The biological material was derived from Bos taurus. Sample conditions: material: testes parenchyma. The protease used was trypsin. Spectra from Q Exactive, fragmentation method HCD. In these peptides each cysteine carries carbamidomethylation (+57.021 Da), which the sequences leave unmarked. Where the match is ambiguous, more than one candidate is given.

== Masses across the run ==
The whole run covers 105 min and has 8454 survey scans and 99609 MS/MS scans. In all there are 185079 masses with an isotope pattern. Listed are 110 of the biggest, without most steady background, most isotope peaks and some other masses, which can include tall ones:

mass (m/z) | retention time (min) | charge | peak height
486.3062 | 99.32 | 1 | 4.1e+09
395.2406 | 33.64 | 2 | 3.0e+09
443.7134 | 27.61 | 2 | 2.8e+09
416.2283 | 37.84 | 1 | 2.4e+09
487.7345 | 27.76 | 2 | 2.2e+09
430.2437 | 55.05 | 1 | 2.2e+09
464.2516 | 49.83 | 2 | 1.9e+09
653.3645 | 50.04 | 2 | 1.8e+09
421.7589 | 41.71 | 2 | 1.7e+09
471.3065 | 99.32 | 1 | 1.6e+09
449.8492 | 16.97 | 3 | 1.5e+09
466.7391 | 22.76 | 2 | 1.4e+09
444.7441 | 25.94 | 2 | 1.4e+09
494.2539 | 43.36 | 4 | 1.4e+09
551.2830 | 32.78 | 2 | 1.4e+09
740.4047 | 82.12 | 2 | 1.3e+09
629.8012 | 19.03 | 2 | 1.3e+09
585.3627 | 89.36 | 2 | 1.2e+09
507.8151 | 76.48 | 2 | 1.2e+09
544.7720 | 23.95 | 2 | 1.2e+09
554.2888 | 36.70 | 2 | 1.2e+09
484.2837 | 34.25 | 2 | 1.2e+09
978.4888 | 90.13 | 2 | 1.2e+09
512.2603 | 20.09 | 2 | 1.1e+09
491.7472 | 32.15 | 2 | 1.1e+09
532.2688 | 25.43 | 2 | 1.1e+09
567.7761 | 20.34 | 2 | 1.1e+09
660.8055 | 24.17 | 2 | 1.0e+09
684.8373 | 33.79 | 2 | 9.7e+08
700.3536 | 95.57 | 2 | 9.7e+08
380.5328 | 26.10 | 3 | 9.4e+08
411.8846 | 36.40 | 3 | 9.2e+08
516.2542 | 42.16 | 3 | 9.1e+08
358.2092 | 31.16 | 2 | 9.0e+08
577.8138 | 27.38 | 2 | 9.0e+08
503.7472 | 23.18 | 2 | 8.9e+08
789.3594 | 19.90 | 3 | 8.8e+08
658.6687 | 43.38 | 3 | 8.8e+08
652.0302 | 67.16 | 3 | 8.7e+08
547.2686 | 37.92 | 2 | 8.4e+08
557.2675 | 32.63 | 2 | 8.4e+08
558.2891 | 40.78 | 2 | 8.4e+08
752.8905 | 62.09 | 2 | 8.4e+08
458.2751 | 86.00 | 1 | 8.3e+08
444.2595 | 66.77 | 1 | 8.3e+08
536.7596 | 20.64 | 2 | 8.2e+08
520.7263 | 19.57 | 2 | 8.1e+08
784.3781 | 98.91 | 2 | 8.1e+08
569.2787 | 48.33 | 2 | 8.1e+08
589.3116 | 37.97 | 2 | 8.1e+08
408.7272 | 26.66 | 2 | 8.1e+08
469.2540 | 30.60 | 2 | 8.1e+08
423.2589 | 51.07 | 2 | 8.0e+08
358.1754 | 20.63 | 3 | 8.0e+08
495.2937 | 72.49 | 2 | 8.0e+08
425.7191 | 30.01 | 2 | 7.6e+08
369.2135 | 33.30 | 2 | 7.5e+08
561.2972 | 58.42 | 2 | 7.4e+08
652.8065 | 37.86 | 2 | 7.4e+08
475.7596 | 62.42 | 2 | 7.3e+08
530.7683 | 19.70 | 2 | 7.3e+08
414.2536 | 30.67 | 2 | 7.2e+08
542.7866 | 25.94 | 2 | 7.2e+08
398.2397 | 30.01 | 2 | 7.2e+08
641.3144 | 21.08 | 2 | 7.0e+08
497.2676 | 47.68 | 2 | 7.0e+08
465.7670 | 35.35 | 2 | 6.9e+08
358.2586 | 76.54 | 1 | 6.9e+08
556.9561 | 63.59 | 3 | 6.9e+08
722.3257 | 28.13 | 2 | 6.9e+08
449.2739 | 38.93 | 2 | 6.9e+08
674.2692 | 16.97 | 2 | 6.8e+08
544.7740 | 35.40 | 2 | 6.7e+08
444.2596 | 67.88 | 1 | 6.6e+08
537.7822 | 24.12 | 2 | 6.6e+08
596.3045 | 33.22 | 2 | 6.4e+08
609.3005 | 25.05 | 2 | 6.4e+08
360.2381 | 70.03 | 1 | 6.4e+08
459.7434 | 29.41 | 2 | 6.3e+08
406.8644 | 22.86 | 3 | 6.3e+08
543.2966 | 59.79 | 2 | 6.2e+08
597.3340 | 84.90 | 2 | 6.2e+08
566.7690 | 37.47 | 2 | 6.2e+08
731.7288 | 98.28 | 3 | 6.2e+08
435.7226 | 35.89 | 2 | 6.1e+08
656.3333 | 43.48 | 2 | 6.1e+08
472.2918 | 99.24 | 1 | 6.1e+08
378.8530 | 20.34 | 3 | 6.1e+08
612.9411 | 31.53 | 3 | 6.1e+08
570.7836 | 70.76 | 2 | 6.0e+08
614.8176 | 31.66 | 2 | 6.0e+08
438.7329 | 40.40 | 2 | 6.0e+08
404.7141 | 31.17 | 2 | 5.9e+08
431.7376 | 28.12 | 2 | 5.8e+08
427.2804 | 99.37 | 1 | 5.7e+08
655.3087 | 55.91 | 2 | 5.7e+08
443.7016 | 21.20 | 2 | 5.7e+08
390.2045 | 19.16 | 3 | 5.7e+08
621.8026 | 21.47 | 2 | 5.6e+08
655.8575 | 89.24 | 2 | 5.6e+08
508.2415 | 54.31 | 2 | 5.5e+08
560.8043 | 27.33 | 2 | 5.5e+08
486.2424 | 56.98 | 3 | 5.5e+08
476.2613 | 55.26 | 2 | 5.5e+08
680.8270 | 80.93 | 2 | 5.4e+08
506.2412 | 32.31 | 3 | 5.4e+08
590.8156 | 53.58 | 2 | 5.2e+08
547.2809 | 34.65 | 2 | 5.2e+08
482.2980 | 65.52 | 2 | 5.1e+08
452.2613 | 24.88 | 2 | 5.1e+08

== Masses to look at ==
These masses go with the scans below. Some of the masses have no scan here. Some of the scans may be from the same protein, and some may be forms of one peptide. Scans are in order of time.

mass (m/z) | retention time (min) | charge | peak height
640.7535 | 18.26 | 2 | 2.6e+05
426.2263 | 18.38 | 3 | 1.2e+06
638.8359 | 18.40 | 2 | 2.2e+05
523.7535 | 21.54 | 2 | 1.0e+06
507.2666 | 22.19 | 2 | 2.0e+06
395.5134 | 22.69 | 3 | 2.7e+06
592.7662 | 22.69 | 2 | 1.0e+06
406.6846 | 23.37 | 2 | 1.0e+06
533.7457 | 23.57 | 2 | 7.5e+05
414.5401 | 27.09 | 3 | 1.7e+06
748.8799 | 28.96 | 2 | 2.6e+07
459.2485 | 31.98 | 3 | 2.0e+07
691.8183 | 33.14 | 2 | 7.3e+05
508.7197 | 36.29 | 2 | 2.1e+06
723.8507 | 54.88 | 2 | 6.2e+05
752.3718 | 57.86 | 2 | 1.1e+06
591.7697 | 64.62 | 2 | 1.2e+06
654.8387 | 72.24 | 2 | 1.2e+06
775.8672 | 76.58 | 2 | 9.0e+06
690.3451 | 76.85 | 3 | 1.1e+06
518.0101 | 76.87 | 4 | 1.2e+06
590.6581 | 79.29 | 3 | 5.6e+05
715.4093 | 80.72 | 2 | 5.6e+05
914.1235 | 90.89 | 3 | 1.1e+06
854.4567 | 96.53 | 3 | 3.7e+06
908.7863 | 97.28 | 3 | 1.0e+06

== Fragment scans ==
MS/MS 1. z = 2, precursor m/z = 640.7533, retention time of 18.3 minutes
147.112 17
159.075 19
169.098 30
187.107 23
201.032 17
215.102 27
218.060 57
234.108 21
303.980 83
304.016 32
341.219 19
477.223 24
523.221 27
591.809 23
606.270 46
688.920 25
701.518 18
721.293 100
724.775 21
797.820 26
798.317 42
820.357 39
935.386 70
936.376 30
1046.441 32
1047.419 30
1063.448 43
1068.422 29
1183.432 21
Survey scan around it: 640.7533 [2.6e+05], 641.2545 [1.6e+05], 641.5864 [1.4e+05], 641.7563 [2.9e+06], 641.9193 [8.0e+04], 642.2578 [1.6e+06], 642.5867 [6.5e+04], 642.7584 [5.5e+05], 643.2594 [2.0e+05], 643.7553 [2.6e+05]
Marked peaks: [(477.223, "y4"), (606.270, "y5"), (721.293, "y6"), (820.357, "y7"), (935.386, "y8"), (1063.448, "y9"), (218.060, "b2"), (523.221, "y9-18^2"), (187.107, "int DV-28"), (215.102, "int DV")]
Proposed sequence: GCQDVDECAAR
P(correct): 99%
Alternative assignments: none in contention
Protein: Fibrillin 3 (FBN3, F1MZD0)

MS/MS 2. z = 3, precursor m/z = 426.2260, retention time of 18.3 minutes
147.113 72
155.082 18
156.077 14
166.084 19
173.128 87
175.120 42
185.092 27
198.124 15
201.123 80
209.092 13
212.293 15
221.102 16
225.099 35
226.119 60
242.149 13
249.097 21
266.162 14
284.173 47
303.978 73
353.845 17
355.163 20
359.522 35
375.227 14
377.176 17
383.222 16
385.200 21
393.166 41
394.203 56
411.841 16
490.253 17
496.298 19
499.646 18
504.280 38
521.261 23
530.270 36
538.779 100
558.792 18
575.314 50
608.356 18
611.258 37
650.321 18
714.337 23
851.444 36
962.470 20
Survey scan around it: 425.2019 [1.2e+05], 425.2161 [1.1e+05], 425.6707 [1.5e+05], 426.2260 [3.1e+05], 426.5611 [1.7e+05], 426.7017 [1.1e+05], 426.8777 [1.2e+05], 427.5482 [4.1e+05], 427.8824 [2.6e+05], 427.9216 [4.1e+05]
Marked peaks: [(147.113, "y1"), (284.173, "y2"), (608.356, "y6"), (851.444, "y8"), (490.253, "y9^2"), (538.779, "y10^2"), (359.522, "y10^3"), (201.123, "b2"), (266.162, "y2-18"), (962.470, "y9-17"), (530.270, "y10-17^2"), (173.128, "a2"), (226.119, "int GPA"), (355.163, "int PQE")]
Proposed sequence: VTPQENGPAVHK
P(correct): 99%
Alternative assignments: none in contention
Protein: Proline rich coiled-coil 2B (PRRC2B, A0AAA9RT60)

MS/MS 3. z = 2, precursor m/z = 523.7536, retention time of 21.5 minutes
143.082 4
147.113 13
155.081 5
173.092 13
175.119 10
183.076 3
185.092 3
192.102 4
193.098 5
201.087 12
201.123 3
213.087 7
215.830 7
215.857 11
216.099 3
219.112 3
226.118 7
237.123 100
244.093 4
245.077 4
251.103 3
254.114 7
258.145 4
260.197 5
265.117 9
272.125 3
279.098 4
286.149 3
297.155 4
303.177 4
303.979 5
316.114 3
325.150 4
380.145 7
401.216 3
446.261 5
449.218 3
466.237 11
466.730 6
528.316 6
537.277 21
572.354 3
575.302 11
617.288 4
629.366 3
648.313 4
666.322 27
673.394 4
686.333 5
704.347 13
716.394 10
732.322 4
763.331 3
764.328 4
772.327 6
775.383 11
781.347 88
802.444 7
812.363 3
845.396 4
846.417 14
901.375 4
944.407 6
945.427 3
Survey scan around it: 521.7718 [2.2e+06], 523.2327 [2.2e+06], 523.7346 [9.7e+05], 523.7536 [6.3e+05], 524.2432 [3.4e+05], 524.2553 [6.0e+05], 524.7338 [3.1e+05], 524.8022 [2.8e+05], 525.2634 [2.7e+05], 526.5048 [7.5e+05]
Marked peaks: [(147.113, "y1"), (260.197, "y2"), (446.261, "y4"), (575.302, "y5"), (704.347, "y6"), (775.383, "y7"), (846.417, "y8"), (201.087, "b2"), (272.125, "b3"), (686.333, "y6-18"), (183.076, "b2-18"), (254.114, "b3-18"), (325.150, "b4-18"), (173.092, "a2"), (316.114, "int EEG")]
Proposed sequence: EAAAEEGELK
P(correct): 99%
Alternative assignments: none in contention
Protein: TAF11 RNA polymerase II, TATA box binding protein (TBP)-associated factor, 28kDa (TAF11, Q3ZBP7)
Apparently also in the isolation window: TYDEAYQR/2 at m/z 523.23, with y1 175.119, b2 265.117, y2 303.177, b3 380.145, y3 466.237, y4 537.277, y5 666.322, y6 781.347, y7 944.407

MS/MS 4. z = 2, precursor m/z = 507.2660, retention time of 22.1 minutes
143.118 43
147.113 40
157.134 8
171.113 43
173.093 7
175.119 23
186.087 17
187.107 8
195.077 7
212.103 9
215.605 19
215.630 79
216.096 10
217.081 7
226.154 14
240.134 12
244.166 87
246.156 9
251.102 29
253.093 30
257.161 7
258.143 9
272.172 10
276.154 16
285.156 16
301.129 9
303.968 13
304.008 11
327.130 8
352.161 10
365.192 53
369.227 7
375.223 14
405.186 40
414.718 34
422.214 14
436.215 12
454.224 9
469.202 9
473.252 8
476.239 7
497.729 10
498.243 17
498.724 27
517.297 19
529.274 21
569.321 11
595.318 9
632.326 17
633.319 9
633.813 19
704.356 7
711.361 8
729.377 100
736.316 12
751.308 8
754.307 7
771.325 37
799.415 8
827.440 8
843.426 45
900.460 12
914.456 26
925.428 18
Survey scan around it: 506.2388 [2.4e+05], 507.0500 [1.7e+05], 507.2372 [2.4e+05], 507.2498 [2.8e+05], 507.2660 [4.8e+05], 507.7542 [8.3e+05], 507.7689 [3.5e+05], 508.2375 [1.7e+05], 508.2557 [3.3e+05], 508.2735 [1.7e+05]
Marked peaks: [(147.113, "y1"), (276.154, "y2"), (375.223, "y3"), (517.297, "y5"), (632.326, "y6"), (729.377, "y7"), (365.192, "y7^2"), (843.426, "y8"), (422.214, "y8^2"), (914.456, "y9"), (171.113, "b2"), (285.156, "b3"), (258.143, "y2-18"), (711.361, "y7-18"), (143.118, "a2"), (257.161, "a3"), (327.130, "int NPD")]
Proposed sequence: VANPDAAVEK
P(correct): 99%
Alternative assignments: none in contention
Protein: Proline rich coiled-coil 2B (PRRC2B, A0AAA9RT60)

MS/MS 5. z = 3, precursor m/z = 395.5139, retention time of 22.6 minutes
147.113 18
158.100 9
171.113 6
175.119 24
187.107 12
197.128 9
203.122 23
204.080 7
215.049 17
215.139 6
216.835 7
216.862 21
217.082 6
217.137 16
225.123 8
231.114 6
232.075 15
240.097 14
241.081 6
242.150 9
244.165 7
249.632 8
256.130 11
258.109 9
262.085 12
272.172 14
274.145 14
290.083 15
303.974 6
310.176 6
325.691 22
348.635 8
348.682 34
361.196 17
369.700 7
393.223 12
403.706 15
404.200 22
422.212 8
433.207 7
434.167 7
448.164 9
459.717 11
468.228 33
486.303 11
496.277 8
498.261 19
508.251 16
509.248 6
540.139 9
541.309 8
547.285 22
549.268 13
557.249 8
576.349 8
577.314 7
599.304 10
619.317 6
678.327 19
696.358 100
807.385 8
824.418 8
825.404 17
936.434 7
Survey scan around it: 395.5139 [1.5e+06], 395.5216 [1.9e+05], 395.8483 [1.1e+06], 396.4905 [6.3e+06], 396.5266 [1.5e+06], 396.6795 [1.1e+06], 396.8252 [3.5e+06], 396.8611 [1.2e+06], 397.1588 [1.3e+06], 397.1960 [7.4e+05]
Marked peaks: [(175.119, "y1"), (361.196, "y2"), (498.261, "y3"), (249.632, "y3^2"), (599.304, "y4"), (696.358, "y5"), (348.682, "y5^2"), (824.418, "y6"), (557.249, "y8^2"), (232.075, "b2"), (807.385, "y6-17"), (403.706, "y6-18^2"), (404.200, "y6-17^2"), (936.434, "y7-17"), (468.228, "y7-18^2"), (204.080, "a2")]
Proposed sequence: ACEQPTHWR
P(correct): 99%
Alternative assignments: none in contention
Protein: GDP-fucose protein O-fucosyltransferase 2 (pofut2, Q7YRE5)

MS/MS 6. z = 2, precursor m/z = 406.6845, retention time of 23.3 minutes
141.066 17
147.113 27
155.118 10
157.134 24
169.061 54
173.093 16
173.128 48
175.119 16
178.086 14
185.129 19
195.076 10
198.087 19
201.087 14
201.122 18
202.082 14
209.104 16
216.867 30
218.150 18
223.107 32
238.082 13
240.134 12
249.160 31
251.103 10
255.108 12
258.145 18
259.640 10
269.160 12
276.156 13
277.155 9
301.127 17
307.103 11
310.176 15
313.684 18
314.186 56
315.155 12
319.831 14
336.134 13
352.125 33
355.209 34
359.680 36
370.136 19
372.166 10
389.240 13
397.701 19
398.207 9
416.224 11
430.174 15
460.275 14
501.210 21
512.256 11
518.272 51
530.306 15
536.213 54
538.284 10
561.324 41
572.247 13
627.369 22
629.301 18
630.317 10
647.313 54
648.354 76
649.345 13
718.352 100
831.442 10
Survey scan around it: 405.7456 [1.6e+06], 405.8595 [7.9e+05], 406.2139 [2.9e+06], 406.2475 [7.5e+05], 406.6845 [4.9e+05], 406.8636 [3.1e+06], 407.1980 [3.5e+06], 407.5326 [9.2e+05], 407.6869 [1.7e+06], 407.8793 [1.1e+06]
Marked peaks: none made
Proposed sequence: no reliable match

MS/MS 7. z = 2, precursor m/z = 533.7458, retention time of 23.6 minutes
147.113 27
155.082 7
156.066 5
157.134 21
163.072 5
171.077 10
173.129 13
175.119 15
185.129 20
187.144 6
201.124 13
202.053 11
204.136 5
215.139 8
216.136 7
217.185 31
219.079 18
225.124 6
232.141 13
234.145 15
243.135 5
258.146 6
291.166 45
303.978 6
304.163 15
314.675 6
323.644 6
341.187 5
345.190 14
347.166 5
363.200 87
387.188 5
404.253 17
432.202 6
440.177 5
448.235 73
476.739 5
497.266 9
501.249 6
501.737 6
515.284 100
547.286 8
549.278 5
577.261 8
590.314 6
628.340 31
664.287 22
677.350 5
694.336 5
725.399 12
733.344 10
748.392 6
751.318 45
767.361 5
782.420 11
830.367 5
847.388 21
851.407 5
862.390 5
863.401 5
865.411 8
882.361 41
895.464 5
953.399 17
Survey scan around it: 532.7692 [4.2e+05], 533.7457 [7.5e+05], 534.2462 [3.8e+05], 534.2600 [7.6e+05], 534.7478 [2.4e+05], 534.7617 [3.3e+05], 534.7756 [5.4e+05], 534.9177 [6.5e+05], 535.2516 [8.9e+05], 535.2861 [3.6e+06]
Marked peaks: [(175.119, "y1"), (304.163, "y2"), (577.261, "y5"), (664.287, "y6"), (751.318, "y7"), (882.361, "y8"), (953.399, "y9"), (185.129, "b2"), (323.644, "y6-18^2"), (157.134, "a2")]
Proposed sequence: LAMSSASDER
P(correct): 99%
Alternative assignments: none in contention
Protein: Glypican-1 (GPC1, G3X745)

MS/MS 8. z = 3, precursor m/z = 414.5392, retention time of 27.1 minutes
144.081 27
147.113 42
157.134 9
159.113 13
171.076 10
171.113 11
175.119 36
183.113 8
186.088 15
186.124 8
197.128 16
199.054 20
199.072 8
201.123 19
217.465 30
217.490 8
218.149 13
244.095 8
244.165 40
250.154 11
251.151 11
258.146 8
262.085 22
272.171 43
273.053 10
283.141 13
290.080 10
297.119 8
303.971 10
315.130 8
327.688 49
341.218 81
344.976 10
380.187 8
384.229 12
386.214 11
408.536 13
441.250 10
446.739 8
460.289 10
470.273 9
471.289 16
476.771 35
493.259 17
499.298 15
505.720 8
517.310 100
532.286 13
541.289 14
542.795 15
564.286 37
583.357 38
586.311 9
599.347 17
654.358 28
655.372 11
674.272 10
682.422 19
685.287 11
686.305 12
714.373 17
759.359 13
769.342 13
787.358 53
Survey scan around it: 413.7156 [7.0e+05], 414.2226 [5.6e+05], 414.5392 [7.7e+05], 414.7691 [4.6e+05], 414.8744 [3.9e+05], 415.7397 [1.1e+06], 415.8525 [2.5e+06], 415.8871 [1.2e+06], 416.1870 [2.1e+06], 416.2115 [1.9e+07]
Marked peaks: [(175.119, "y1"), (460.289, "y4"), (517.310, "y5"), (327.688, "y6^2"), (384.229, "y7^2"), (441.250, "y8^2"), (476.771, "y9^2"), (541.289, "y10^2"), (290.080, "b2"), (186.124, "y3-18^2"), (499.298, "y5-18"), (250.154, "y5-18^2"), (532.286, "y10-18^2"), (262.085, "a2"), (408.536, "prec-18^3"), (297.119, "int EAN-18"), (315.130, "int EAN")]
Proposed sequence: CEANLHGATLR
P(correct): 99%
Alternative assignments: none in contention
Protein: Fibrillin 3 (FBN3, F1MZD0)

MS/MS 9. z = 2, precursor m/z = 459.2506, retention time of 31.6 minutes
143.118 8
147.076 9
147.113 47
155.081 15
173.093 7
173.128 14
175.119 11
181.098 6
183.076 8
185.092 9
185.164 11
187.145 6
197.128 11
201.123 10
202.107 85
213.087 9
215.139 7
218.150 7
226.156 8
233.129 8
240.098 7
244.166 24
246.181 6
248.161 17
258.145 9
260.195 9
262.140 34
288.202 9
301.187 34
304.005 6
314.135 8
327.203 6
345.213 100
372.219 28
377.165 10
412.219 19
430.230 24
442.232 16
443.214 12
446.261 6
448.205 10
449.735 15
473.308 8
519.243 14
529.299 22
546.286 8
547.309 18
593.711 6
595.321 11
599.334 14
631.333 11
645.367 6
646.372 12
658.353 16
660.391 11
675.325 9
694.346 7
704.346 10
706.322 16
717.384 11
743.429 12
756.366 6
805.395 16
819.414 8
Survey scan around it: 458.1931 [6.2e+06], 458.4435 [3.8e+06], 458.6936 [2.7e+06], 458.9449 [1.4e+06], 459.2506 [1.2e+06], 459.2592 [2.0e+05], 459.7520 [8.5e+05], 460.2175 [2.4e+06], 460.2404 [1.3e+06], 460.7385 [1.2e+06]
Marked peaks: [(147.113, "y1"), (246.181, "y2"), (446.261, "y4"), (646.372, "y6"), (743.429, "y7"), (372.219, "y7^2"), (147.076, "a2")]
Proposed sequence: SSPSLAEVK
P(correct): 90%
Alternative assignments: none in contention
Protein: Protein deacetylase HDAC6 (HDAC6, A0A3Q1MFK1)

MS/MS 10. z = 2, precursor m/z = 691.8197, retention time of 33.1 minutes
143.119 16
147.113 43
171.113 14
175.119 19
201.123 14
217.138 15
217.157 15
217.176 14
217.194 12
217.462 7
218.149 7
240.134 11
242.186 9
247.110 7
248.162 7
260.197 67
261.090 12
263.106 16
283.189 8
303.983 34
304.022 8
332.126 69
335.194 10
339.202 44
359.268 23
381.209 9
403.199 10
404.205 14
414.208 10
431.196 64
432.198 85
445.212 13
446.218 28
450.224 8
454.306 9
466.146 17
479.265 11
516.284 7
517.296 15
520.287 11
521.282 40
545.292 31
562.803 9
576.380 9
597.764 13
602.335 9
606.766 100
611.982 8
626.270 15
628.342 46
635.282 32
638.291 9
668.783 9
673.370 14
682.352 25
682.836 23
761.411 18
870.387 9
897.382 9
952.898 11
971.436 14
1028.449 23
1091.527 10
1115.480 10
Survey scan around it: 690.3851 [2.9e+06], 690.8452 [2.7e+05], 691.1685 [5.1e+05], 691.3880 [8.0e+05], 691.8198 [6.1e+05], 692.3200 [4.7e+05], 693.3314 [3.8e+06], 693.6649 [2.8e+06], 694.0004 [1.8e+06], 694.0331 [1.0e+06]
Marked peaks: [(147.113, "y1"), (248.162, "y2"), (335.194, "y3"), (450.224, "y4"), (870.387, "y7"), (971.436, "y8"), (1028.449, "y9"), (1115.480, "y10"), (606.766, "y11^2"), (635.282, "y12^2"), (171.113, "b2"), (545.292, "y5-18"), (597.764, "y11-18^2"), (626.270, "y12-18^2"), (143.119, "a2"), (466.146, "int GTM(+15.99)C")]
Proposed sequence: LGPSGTM(+15.99)CLDSTK
P(correct): 99%
Alternative assignments: none in contention
Protein: Fibrillin 3 (FBN3, F1MZD0)

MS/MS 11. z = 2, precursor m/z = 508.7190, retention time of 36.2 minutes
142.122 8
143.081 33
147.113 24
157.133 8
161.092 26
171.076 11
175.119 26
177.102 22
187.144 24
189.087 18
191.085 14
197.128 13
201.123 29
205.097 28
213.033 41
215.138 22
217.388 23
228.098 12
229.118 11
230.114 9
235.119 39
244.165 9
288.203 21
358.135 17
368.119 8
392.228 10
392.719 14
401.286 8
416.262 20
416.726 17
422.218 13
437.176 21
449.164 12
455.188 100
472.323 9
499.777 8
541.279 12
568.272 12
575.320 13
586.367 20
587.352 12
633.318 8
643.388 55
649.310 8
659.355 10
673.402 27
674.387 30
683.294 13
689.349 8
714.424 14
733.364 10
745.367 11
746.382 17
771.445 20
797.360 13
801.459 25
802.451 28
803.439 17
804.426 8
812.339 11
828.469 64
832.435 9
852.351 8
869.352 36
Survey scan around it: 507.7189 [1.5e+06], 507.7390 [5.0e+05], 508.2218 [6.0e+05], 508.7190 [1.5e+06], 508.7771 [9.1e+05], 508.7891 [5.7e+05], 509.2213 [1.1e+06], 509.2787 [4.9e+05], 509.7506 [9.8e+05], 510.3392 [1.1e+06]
Marked peaks: [(358.135, "y3"), (455.188, "y4"), (228.098, "y4^2"), (568.272, "y5"), (683.294, "y6"), (812.339, "y7"), (869.352, "y8"), (205.097, "b2"), (449.164, "b4"), (437.176, "y4-18"), (177.102, "a2")]
Proposed sequence: FGEDIPHSD
P(correct): 99%
Alternative assignments: none in contention
Protein: Protein deacetylase HDAC6 (HDAC6, A0A3Q1MFK1)
Apparently also in the isolation window: LTQSNAILR/2 at m/z 508.30, with y1 175.119, b2 215.138, y2 288.203, y3 401.286, y4 472.323, y5 586.367, y6 673.402, y7 801.459

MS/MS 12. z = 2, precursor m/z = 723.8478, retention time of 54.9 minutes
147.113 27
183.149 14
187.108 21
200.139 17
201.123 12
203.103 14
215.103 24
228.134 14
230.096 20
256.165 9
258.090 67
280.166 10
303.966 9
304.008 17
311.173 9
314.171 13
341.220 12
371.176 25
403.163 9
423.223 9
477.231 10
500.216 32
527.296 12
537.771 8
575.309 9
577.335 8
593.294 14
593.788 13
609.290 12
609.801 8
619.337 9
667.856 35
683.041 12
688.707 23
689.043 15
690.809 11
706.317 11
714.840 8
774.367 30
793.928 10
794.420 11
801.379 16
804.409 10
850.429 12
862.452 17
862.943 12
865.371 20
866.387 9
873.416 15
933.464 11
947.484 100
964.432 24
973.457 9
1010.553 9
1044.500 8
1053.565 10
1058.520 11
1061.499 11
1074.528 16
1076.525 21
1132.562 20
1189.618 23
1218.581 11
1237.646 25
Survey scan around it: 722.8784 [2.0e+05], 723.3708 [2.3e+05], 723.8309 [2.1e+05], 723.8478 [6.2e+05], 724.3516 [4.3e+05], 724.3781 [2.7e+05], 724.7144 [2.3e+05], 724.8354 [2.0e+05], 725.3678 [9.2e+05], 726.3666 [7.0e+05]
Marked peaks: [(147.113, "y1"), (477.231, "y4"), (850.429, "y7"), (947.484, "y8"), (1076.525, "y9"), (1189.618, "y10"), (258.090, "b2"), (371.176, "b3"), (500.216, "b4"), (1058.520, "y9-18"), (230.096, "a2"), (714.840, "prec-18^2"), (403.163, "int CIE")]
Proposed sequence: PCIEPPLYSQDK
P(correct): 99%
Alternative assignments: none in contention
Protein: GDP-fucose protein O-fucosyltransferase 2 (pofut2, Q7YRE5)

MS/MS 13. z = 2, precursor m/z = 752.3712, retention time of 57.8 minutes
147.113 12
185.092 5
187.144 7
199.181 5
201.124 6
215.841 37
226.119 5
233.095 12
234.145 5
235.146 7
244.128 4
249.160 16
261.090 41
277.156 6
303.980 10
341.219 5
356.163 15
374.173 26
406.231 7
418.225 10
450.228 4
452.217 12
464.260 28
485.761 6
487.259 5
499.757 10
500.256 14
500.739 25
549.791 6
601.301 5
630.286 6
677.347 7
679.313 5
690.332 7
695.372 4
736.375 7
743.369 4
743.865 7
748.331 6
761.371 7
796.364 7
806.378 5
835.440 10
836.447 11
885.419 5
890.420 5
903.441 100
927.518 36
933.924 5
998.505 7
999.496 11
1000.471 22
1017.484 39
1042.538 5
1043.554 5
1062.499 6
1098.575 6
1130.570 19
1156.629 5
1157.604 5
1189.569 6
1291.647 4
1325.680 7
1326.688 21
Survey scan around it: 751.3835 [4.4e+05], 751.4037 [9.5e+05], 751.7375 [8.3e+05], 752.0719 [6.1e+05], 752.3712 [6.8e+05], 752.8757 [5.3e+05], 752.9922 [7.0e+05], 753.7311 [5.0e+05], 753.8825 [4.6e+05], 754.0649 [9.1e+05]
Marked peaks: [(147.113, "y1"), (406.231, "y4"), (677.347, "y7"), (903.441, "y9"), (1017.484, "y10"), (1130.570, "y11"), (261.090, "b2"), (374.173, "b3"), (487.259, "b4"), (601.301, "b5"), (201.124, "y2-17"), (500.739, "y10-17^2"), (356.163, "b3-18"), (233.095, "a2"), (743.369, "prec-18^2"), (743.865, "prec-17^2"), (341.219, "int ILN")]
Proposed sequence: EMILNPEGDVTSAK
P(correct): 99%
Alternative assignments: none in contention
Protein: RNA-binding protein 12 (RBM12, F1MND5)
Apparently also in the isolation window: GPAREPQVYVLDPPKEELSK/3 at m/z 751.40, with b3 226.119, y2 234.145, b7 736.375, b8 835.440, y8 927.518, b9 998.505, y9 1042.538, b12 1325.680

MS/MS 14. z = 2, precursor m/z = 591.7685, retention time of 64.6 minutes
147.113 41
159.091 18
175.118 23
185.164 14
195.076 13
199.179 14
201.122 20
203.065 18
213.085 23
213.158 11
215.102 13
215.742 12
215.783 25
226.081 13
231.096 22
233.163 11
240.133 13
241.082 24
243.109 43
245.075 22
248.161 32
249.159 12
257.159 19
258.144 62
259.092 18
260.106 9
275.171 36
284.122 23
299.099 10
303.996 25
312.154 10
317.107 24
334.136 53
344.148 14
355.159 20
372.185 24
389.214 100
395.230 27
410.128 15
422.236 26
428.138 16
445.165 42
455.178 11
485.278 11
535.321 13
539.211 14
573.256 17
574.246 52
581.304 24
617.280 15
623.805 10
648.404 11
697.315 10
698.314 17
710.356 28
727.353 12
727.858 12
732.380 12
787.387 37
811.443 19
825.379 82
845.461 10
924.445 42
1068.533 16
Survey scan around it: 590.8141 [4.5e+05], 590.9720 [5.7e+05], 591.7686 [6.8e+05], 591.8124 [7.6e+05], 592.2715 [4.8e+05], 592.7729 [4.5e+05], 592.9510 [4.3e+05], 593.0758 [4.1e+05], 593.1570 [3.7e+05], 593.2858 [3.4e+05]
Marked peaks: [(147.113, "y1"), (248.161, "y2"), (395.230, "y3"), (581.304, "y4"), (710.356, "y5"), (825.379, "y6"), (924.445, "y7"), (259.092, "b2"), (241.082, "b2-18"), (455.178, "b4-18"), (231.096, "a2"), (344.148, "int EVD"), (159.091, "W immonium")]
Proposed sequence: EEVDEWFTK
P(correct): 99%
Alternative assignments: none in contention
Protein: mRNA turnover protein 4 homolog (MRTO4, A4FV84)

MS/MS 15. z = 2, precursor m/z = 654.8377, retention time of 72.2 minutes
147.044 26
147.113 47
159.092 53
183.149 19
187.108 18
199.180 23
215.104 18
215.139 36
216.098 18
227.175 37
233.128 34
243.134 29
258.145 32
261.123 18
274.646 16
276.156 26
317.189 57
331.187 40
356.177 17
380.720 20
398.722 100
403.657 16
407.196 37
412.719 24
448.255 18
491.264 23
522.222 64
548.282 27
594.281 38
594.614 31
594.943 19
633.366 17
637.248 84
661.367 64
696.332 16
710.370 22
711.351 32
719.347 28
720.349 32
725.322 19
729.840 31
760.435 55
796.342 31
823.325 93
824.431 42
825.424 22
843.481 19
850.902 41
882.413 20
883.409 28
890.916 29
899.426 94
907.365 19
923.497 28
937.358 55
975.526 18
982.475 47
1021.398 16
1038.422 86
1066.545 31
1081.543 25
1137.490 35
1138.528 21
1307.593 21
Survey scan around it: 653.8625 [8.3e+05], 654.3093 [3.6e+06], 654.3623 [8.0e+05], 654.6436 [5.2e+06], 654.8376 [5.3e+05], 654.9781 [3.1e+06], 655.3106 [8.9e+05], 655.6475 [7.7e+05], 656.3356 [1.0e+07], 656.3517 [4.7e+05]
Marked peaks: [(147.113, "y1"), (710.370, "y6"), (1066.545, "y9"), (243.134, "b2"), (696.332, "b6-18"), (215.139, "a2")]
Proposed sequence: IEENLDIFTSK
P(correct): 90%
Alternative assignments: none in contention
Protein: Aftiphilin (AFTPH, E1BE06)

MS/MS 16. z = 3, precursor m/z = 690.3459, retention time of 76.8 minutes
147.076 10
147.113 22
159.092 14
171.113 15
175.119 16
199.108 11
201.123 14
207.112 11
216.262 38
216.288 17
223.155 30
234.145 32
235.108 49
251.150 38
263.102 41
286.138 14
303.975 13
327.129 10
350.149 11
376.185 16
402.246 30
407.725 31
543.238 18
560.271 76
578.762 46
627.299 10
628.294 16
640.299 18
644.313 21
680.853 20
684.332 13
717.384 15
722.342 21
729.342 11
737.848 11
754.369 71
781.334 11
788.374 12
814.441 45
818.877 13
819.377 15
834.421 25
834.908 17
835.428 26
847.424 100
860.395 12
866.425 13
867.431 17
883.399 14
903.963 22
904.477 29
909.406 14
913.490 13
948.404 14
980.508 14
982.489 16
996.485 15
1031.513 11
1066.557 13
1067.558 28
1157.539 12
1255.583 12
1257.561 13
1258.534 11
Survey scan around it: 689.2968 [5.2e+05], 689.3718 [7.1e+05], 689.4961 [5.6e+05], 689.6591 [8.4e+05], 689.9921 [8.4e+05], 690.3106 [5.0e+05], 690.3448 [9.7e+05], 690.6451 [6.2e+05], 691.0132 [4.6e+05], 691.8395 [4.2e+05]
Marked peaks: [(175.119, "y1"), (402.246, "y4"), (717.384, "y7"), (814.441, "y8"), (407.725, "y8^2"), (847.424, "y15^2"), (903.963, "y16^2"), (263.102, "b2"), (376.185, "b3"), (578.762, "b9^2"), (1255.583, "b10"), (628.294, "b10^2"), (235.108, "a2"), (684.332, "prec-18^3"), (286.138, "int LDG"), (159.092, "W immonium")]
Proposed sequence: DFIWGHREDVPSLDGAVR
P(correct): 90%
Alternative assignments: none in contention
Protein: GDP-fucose protein O-fucosyltransferase 2 (pofut2, Q7YRE5)
Apparently also in the isolation window: HLNEIDLFHCIDPNDSK/3 at m/z 689.66, with y1 147.113, y2 234.145, b2 251.150, y5 560.271, b6 722.342, y7 788.374, b7 835.428, y8 948.404

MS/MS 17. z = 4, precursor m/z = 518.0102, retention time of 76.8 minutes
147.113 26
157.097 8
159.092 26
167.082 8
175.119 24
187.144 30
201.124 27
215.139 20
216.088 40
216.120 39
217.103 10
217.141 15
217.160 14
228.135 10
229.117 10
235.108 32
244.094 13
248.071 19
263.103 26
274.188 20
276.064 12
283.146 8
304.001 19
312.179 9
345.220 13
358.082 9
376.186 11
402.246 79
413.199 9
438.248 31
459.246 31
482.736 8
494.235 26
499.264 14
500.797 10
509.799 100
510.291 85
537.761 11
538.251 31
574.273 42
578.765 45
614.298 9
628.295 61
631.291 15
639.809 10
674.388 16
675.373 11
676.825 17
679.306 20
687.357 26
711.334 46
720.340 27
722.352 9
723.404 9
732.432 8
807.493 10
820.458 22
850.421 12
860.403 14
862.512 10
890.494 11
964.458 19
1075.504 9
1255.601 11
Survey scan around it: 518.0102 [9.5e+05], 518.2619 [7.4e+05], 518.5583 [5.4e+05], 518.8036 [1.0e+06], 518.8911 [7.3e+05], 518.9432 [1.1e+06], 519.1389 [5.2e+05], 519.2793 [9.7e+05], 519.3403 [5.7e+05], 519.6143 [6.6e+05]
The same neutral mass as scan 16, in a different charge state and at about the same time. Shared peaks include that scan's b2, b3, b9^2, b10, b10^2, y1 and y4.
Marked peaks: [(175.119, "y1"), (274.188, "y2"), (345.220, "y3"), (402.246, "y4"), (263.103, "b2"), (376.186, "b3"), (578.765, "b9^2"), (1255.601, "b10"), (628.295, "b10^2"), (676.825, "b11^2"), (720.340, "b12^2"), (499.264, "y5-18"), (711.334, "b12-18^2"), (235.108, "a2"), (228.135, "int GAV"), (244.094, "int DGA"), (159.092, "W immonium")]
Proposed sequence: DFIWGHREDVPSLDGAVR
P(correct): 99%
Alternative assignments: none in contention
Protein: GDP-fucose protein O-fucosyltransferase 2 (pofut2, Q7YRE5)

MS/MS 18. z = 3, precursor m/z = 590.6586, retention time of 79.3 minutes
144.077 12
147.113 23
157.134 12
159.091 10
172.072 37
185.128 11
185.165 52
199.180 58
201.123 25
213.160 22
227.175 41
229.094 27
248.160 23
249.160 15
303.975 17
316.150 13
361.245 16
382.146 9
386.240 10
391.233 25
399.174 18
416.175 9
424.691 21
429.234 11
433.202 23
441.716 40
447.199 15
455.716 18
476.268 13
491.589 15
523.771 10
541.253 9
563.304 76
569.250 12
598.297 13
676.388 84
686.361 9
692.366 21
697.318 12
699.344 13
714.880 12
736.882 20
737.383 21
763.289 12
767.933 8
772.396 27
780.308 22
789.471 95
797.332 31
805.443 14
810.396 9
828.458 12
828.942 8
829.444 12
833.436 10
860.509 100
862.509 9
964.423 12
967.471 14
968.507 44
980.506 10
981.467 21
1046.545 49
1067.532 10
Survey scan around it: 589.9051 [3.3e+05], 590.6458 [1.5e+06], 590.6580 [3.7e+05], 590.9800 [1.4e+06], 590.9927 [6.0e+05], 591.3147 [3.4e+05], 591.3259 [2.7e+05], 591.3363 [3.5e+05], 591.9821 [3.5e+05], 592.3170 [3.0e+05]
Marked peaks: [(598.297, "y4"), (699.344, "y5"), (1046.545, "y8"), (523.771, "y8^2"), (736.882, "y12^2"), (491.589, "y12^3"), (772.396, "y13^2"), (828.942, "y14^2"), (227.175, "b2"), (199.180, "a2"), (737.383, "y12^2 M+1"), (829.444, "y14^2 M+1")]
Proposed sequence: IIAPESLPHLTPYYR
P(correct): 90%
Alternative assignments: none in contention
Protein: ABI gene family member 3 (ABI3, A4FUD5)
Apparently also in the isolation window: NGGLGHM(+15.99)NIALLSDLTK/3 at m/z 590.65, with y1 147.113, b2 172.072, b3 229.094, y2 248.160, y3 361.245, y4 476.268, y5 563.304, y6 676.388, y7 789.471, b8 797.332, y8 860.509

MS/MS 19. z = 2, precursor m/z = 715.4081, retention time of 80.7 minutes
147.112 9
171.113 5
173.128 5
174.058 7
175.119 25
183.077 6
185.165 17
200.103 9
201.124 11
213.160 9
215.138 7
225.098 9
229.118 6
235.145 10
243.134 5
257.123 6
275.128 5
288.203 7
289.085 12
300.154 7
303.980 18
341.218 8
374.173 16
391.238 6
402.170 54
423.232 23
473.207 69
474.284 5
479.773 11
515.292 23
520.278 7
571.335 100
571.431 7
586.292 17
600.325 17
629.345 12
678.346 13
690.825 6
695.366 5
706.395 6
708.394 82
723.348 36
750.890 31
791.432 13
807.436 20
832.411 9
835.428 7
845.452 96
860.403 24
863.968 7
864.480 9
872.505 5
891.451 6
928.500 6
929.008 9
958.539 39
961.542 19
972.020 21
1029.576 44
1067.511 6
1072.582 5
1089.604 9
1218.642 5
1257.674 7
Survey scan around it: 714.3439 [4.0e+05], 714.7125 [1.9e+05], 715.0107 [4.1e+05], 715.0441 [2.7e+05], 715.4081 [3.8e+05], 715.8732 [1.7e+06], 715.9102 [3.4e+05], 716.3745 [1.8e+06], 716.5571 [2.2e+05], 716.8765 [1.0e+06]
Marked peaks: [(147.112, "y1"), (391.238, "y3"), (678.346, "y6"), (791.432, "y7"), (961.542, "y9"), (1089.604, "y10"), (213.160, "b2"), (341.218, "b3"), (1072.582, "y10-17"), (600.325, "y11-18^2"), (185.165, "a2"), (706.395, "prec-18^2")]
Proposed sequence: LVQQGLLTADMLK
P(correct): 90%
Alternative assignments: none in contention
Protein: ATP-dependent RNA helicase SUPV3L1, mitochondrial (SUPV3L1, A0AAF6DLT1)

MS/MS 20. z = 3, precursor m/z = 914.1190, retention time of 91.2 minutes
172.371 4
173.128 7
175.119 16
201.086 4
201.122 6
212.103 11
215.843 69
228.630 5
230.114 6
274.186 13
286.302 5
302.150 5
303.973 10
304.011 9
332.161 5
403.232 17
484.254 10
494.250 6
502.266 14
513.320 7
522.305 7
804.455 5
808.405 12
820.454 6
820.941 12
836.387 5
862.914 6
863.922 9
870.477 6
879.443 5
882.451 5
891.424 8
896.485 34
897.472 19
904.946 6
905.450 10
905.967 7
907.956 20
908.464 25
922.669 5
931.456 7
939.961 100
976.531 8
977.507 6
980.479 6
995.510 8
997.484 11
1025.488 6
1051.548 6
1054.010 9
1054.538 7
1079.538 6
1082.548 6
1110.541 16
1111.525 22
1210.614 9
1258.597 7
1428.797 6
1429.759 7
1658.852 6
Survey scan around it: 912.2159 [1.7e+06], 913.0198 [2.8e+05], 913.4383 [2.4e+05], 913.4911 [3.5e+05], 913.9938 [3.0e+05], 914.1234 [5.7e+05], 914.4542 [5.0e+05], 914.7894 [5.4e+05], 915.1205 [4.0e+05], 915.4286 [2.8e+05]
Marked peaks: [(175.119, "y1"), (513.320, "y4"), (1110.541, "y9"), (862.914, "y14^2"), (891.424, "y15^2"), (939.961, "y16^2"), (997.484, "y17^2"), (1054.010, "y18^2"), (907.956, "y16-64^2"), (931.456, "y16-17^2"), (302.150, "b3-18"), (502.266, "b5-18"), (908.464, "y16-64^2 M+1")]
Proposed sequence: ATFTVNLDPGPLEQFPHSM(+15.99)EPQLR
P(correct): 90%
Alternative assignments: none in contention
Protein: mRNA turnover protein 4 homolog (MRTO4, A4FV84)

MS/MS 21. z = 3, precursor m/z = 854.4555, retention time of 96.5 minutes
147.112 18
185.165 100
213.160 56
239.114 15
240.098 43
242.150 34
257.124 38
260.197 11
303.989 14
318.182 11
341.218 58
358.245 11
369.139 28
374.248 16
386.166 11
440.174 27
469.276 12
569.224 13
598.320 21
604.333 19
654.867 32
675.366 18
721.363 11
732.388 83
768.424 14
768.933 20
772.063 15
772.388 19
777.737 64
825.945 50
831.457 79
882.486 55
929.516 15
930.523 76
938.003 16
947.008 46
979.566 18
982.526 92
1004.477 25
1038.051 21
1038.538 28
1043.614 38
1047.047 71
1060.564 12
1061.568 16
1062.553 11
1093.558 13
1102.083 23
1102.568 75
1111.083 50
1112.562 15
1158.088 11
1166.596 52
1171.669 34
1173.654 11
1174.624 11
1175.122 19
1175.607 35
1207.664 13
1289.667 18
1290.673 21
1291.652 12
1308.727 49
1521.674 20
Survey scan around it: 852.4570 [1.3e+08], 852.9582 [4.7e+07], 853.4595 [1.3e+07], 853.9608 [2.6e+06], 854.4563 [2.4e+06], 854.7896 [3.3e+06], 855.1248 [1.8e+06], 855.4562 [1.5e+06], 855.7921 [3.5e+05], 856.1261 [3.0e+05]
Marked peaks: [(147.112, "y1"), (260.197, "y2"), (604.333, "y5"), (675.366, "y6"), (732.388, "y7"), (831.457, "y8"), (930.523, "y9"), (1043.614, "y10"), (1171.669, "y11"), (1308.727, "y12"), (654.867, "y12^2"), (768.424, "y14^2"), (825.945, "y15^2"), (882.486, "y16^2"), (947.008, "y17^2"), (982.526, "y18^2"), (1047.047, "y19^2"), (1111.083, "y20^2"), (213.160, "b2"), (341.218, "b3"), (469.276, "b4"), (598.320, "b5"), (938.003, "y17-18^2"), (1038.051, "y19-18^2"), (1038.538, "y19-17^2"), (1102.568, "y20-17^2"), (1166.596, "y21-17^2"), (185.165, "a2"), (242.150, "int LQ"), (257.124, "int QQ"), (386.166, "int QQE")]
Proposed sequence: VLQQEAEIDNIHQLVVGATENIK
P(correct): 99%
Alternative assignments: none in contention
Protein: Syntaxin-18 (STX18, A5PJR7)

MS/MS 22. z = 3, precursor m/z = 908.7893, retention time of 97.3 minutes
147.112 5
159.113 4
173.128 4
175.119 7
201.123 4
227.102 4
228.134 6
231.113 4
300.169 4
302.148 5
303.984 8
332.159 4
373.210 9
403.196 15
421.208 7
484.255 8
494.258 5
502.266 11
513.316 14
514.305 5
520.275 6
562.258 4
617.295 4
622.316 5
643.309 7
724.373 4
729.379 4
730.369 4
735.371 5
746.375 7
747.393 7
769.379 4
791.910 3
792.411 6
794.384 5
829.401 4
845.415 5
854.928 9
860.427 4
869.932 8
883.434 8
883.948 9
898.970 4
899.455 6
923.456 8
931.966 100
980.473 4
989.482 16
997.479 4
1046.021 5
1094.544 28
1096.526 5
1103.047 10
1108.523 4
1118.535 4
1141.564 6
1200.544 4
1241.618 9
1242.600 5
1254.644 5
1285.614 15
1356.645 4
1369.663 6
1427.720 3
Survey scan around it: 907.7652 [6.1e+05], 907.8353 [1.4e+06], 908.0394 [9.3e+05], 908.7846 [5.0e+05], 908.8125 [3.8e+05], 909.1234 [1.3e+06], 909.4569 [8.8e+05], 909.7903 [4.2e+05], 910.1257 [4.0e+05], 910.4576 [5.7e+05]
Compared with scan 20, this peptide measures about 15.99 Da lighter. The peaks in common include scan 20's y1 and y4. Moved by the same mass, divided by the ion's charge: scan 20's y9 to 1094.544, y14^2 to 854.928, y15^2 to 883.434, y16^2 to 931.966, y17^2 to 989.482.
Marked peaks: [(175.119, "y1"), (513.316, "y4"), (860.427, "y7"), (997.479, "y8"), (1094.544, "y9"), (1241.618, "y10"), (1369.663, "y11"), (854.928, "y14^2"), (883.434, "y15^2"), (931.966, "y16^2"), (989.482, "y17^2"), (1046.021, "y18^2"), (1103.047, "y19^2"), (421.208, "b4"), (520.275, "b5"), (747.393, "b7"), (980.473, "y8-17"), (923.456, "y16-17^2"), (302.148, "b3-18"), (403.196, "b4-18"), (502.266, "b5-18"), (617.295, "b6-17"), (729.379, "b7-18"), (730.369, "b7-17"), (845.415, "b8-17"), (1096.526, "b11-17"), (173.128, "int TV-28"), (201.123, "int TV"), (227.102, "int EP"), (228.134, "int NL"), (494.258, "int PGPLE"), (622.316, "int PGPLEQ")]
Proposed sequence: ATFTVNLDPGPLEQFPHSMEPQLR
P(correct): 99%
Alternative assignments: none in contention
Protein: mRNA turnover protein 4 homolog (MRTO4, A4FV84)

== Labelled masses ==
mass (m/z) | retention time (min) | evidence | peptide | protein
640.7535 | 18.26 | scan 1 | GCQDVDECAAR | FBN3
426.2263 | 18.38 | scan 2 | VTPQENGPAVHK | PRRC2B
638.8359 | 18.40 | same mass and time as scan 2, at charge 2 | VTPQENGPAVHK | PRRC2B
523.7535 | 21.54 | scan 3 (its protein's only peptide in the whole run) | EAAAEEGELK | TAF11 (rests on one peptide)
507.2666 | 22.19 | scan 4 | VANPDAAVEK | PRRC2B
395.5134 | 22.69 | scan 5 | ACEQPTHWR | pofut2
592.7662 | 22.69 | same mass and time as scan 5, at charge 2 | ACEQPTHWR | pofut2
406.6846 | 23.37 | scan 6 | not assigned | -
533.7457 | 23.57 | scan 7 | LAMSSASDER | GPC1
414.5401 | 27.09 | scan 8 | CEANLHGATLR | FBN3
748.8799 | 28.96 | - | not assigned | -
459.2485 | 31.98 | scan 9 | SSPSLAEVK | HDAC6
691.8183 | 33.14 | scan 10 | LGPSGTM(+15.99)CLDSTK | FBN3
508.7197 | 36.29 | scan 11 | FGEDIPHSD | HDAC6
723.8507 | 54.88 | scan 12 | PCIEPPLYSQDK | pofut2
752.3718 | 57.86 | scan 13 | EMILNPEGDVTSAK | RBM12
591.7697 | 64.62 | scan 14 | EEVDEWFTK | MRTO4
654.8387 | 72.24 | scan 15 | IEENLDIFTSK | AFTPH
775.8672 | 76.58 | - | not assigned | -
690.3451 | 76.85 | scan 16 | DFIWGHREDVPSLDGAVR | pofut2
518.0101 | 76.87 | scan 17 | DFIWGHREDVPSLDGAVR | pofut2
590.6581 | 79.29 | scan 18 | IIAPESLPHLTPYYR | ABI3
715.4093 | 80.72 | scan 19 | LVQQGLLTADMLK | SUPV3L1
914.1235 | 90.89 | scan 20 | ATFTVNLDPGPLEQFPHSM(+15.99)EPQLR | MRTO4
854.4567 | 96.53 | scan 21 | VLQQEAEIDNIHQLVVGATENIK | STX18
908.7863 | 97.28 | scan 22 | ATFTVNLDPGPLEQFPHSMEPQLR | MRTO4

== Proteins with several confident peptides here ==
- Scans 1, 8 and 10: 3 peptides of Fibrillin 3 (FBN3, F1MZD0). These scans cover residues 850-862, 874-884 and 2660-2670 of its 2859 residues.
- Scans 2 and 4: 2 peptides of Proline rich coiled-coil 2B (PRRC2B, A0AAA9RT60). These scans cover residues 562-573 and 880-889 of its 2227 residues.
- Scans 5, 12, 16 and 17: 3 peptides of GDP-fucose protein O-fucosyltransferase 2 (pofut2, Q7YRE5). These scans cover residues 160-171, 297-314 and 448-456 of its 459 residues.
- Scans 9 and 11: 2 peptides of Protein deacetylase HDAC6 (HDAC6, A0A3Q1MFK1). These scans cover residues 133-141 and 1211-1219 of its 1219 residues.
- Scans 14, 20 and 22: 2 peptides of mRNA turnover protein 4 homolog (MRTO4, A4FV84). These scans cover residues 110-118 and 131-154 of its 239 residues.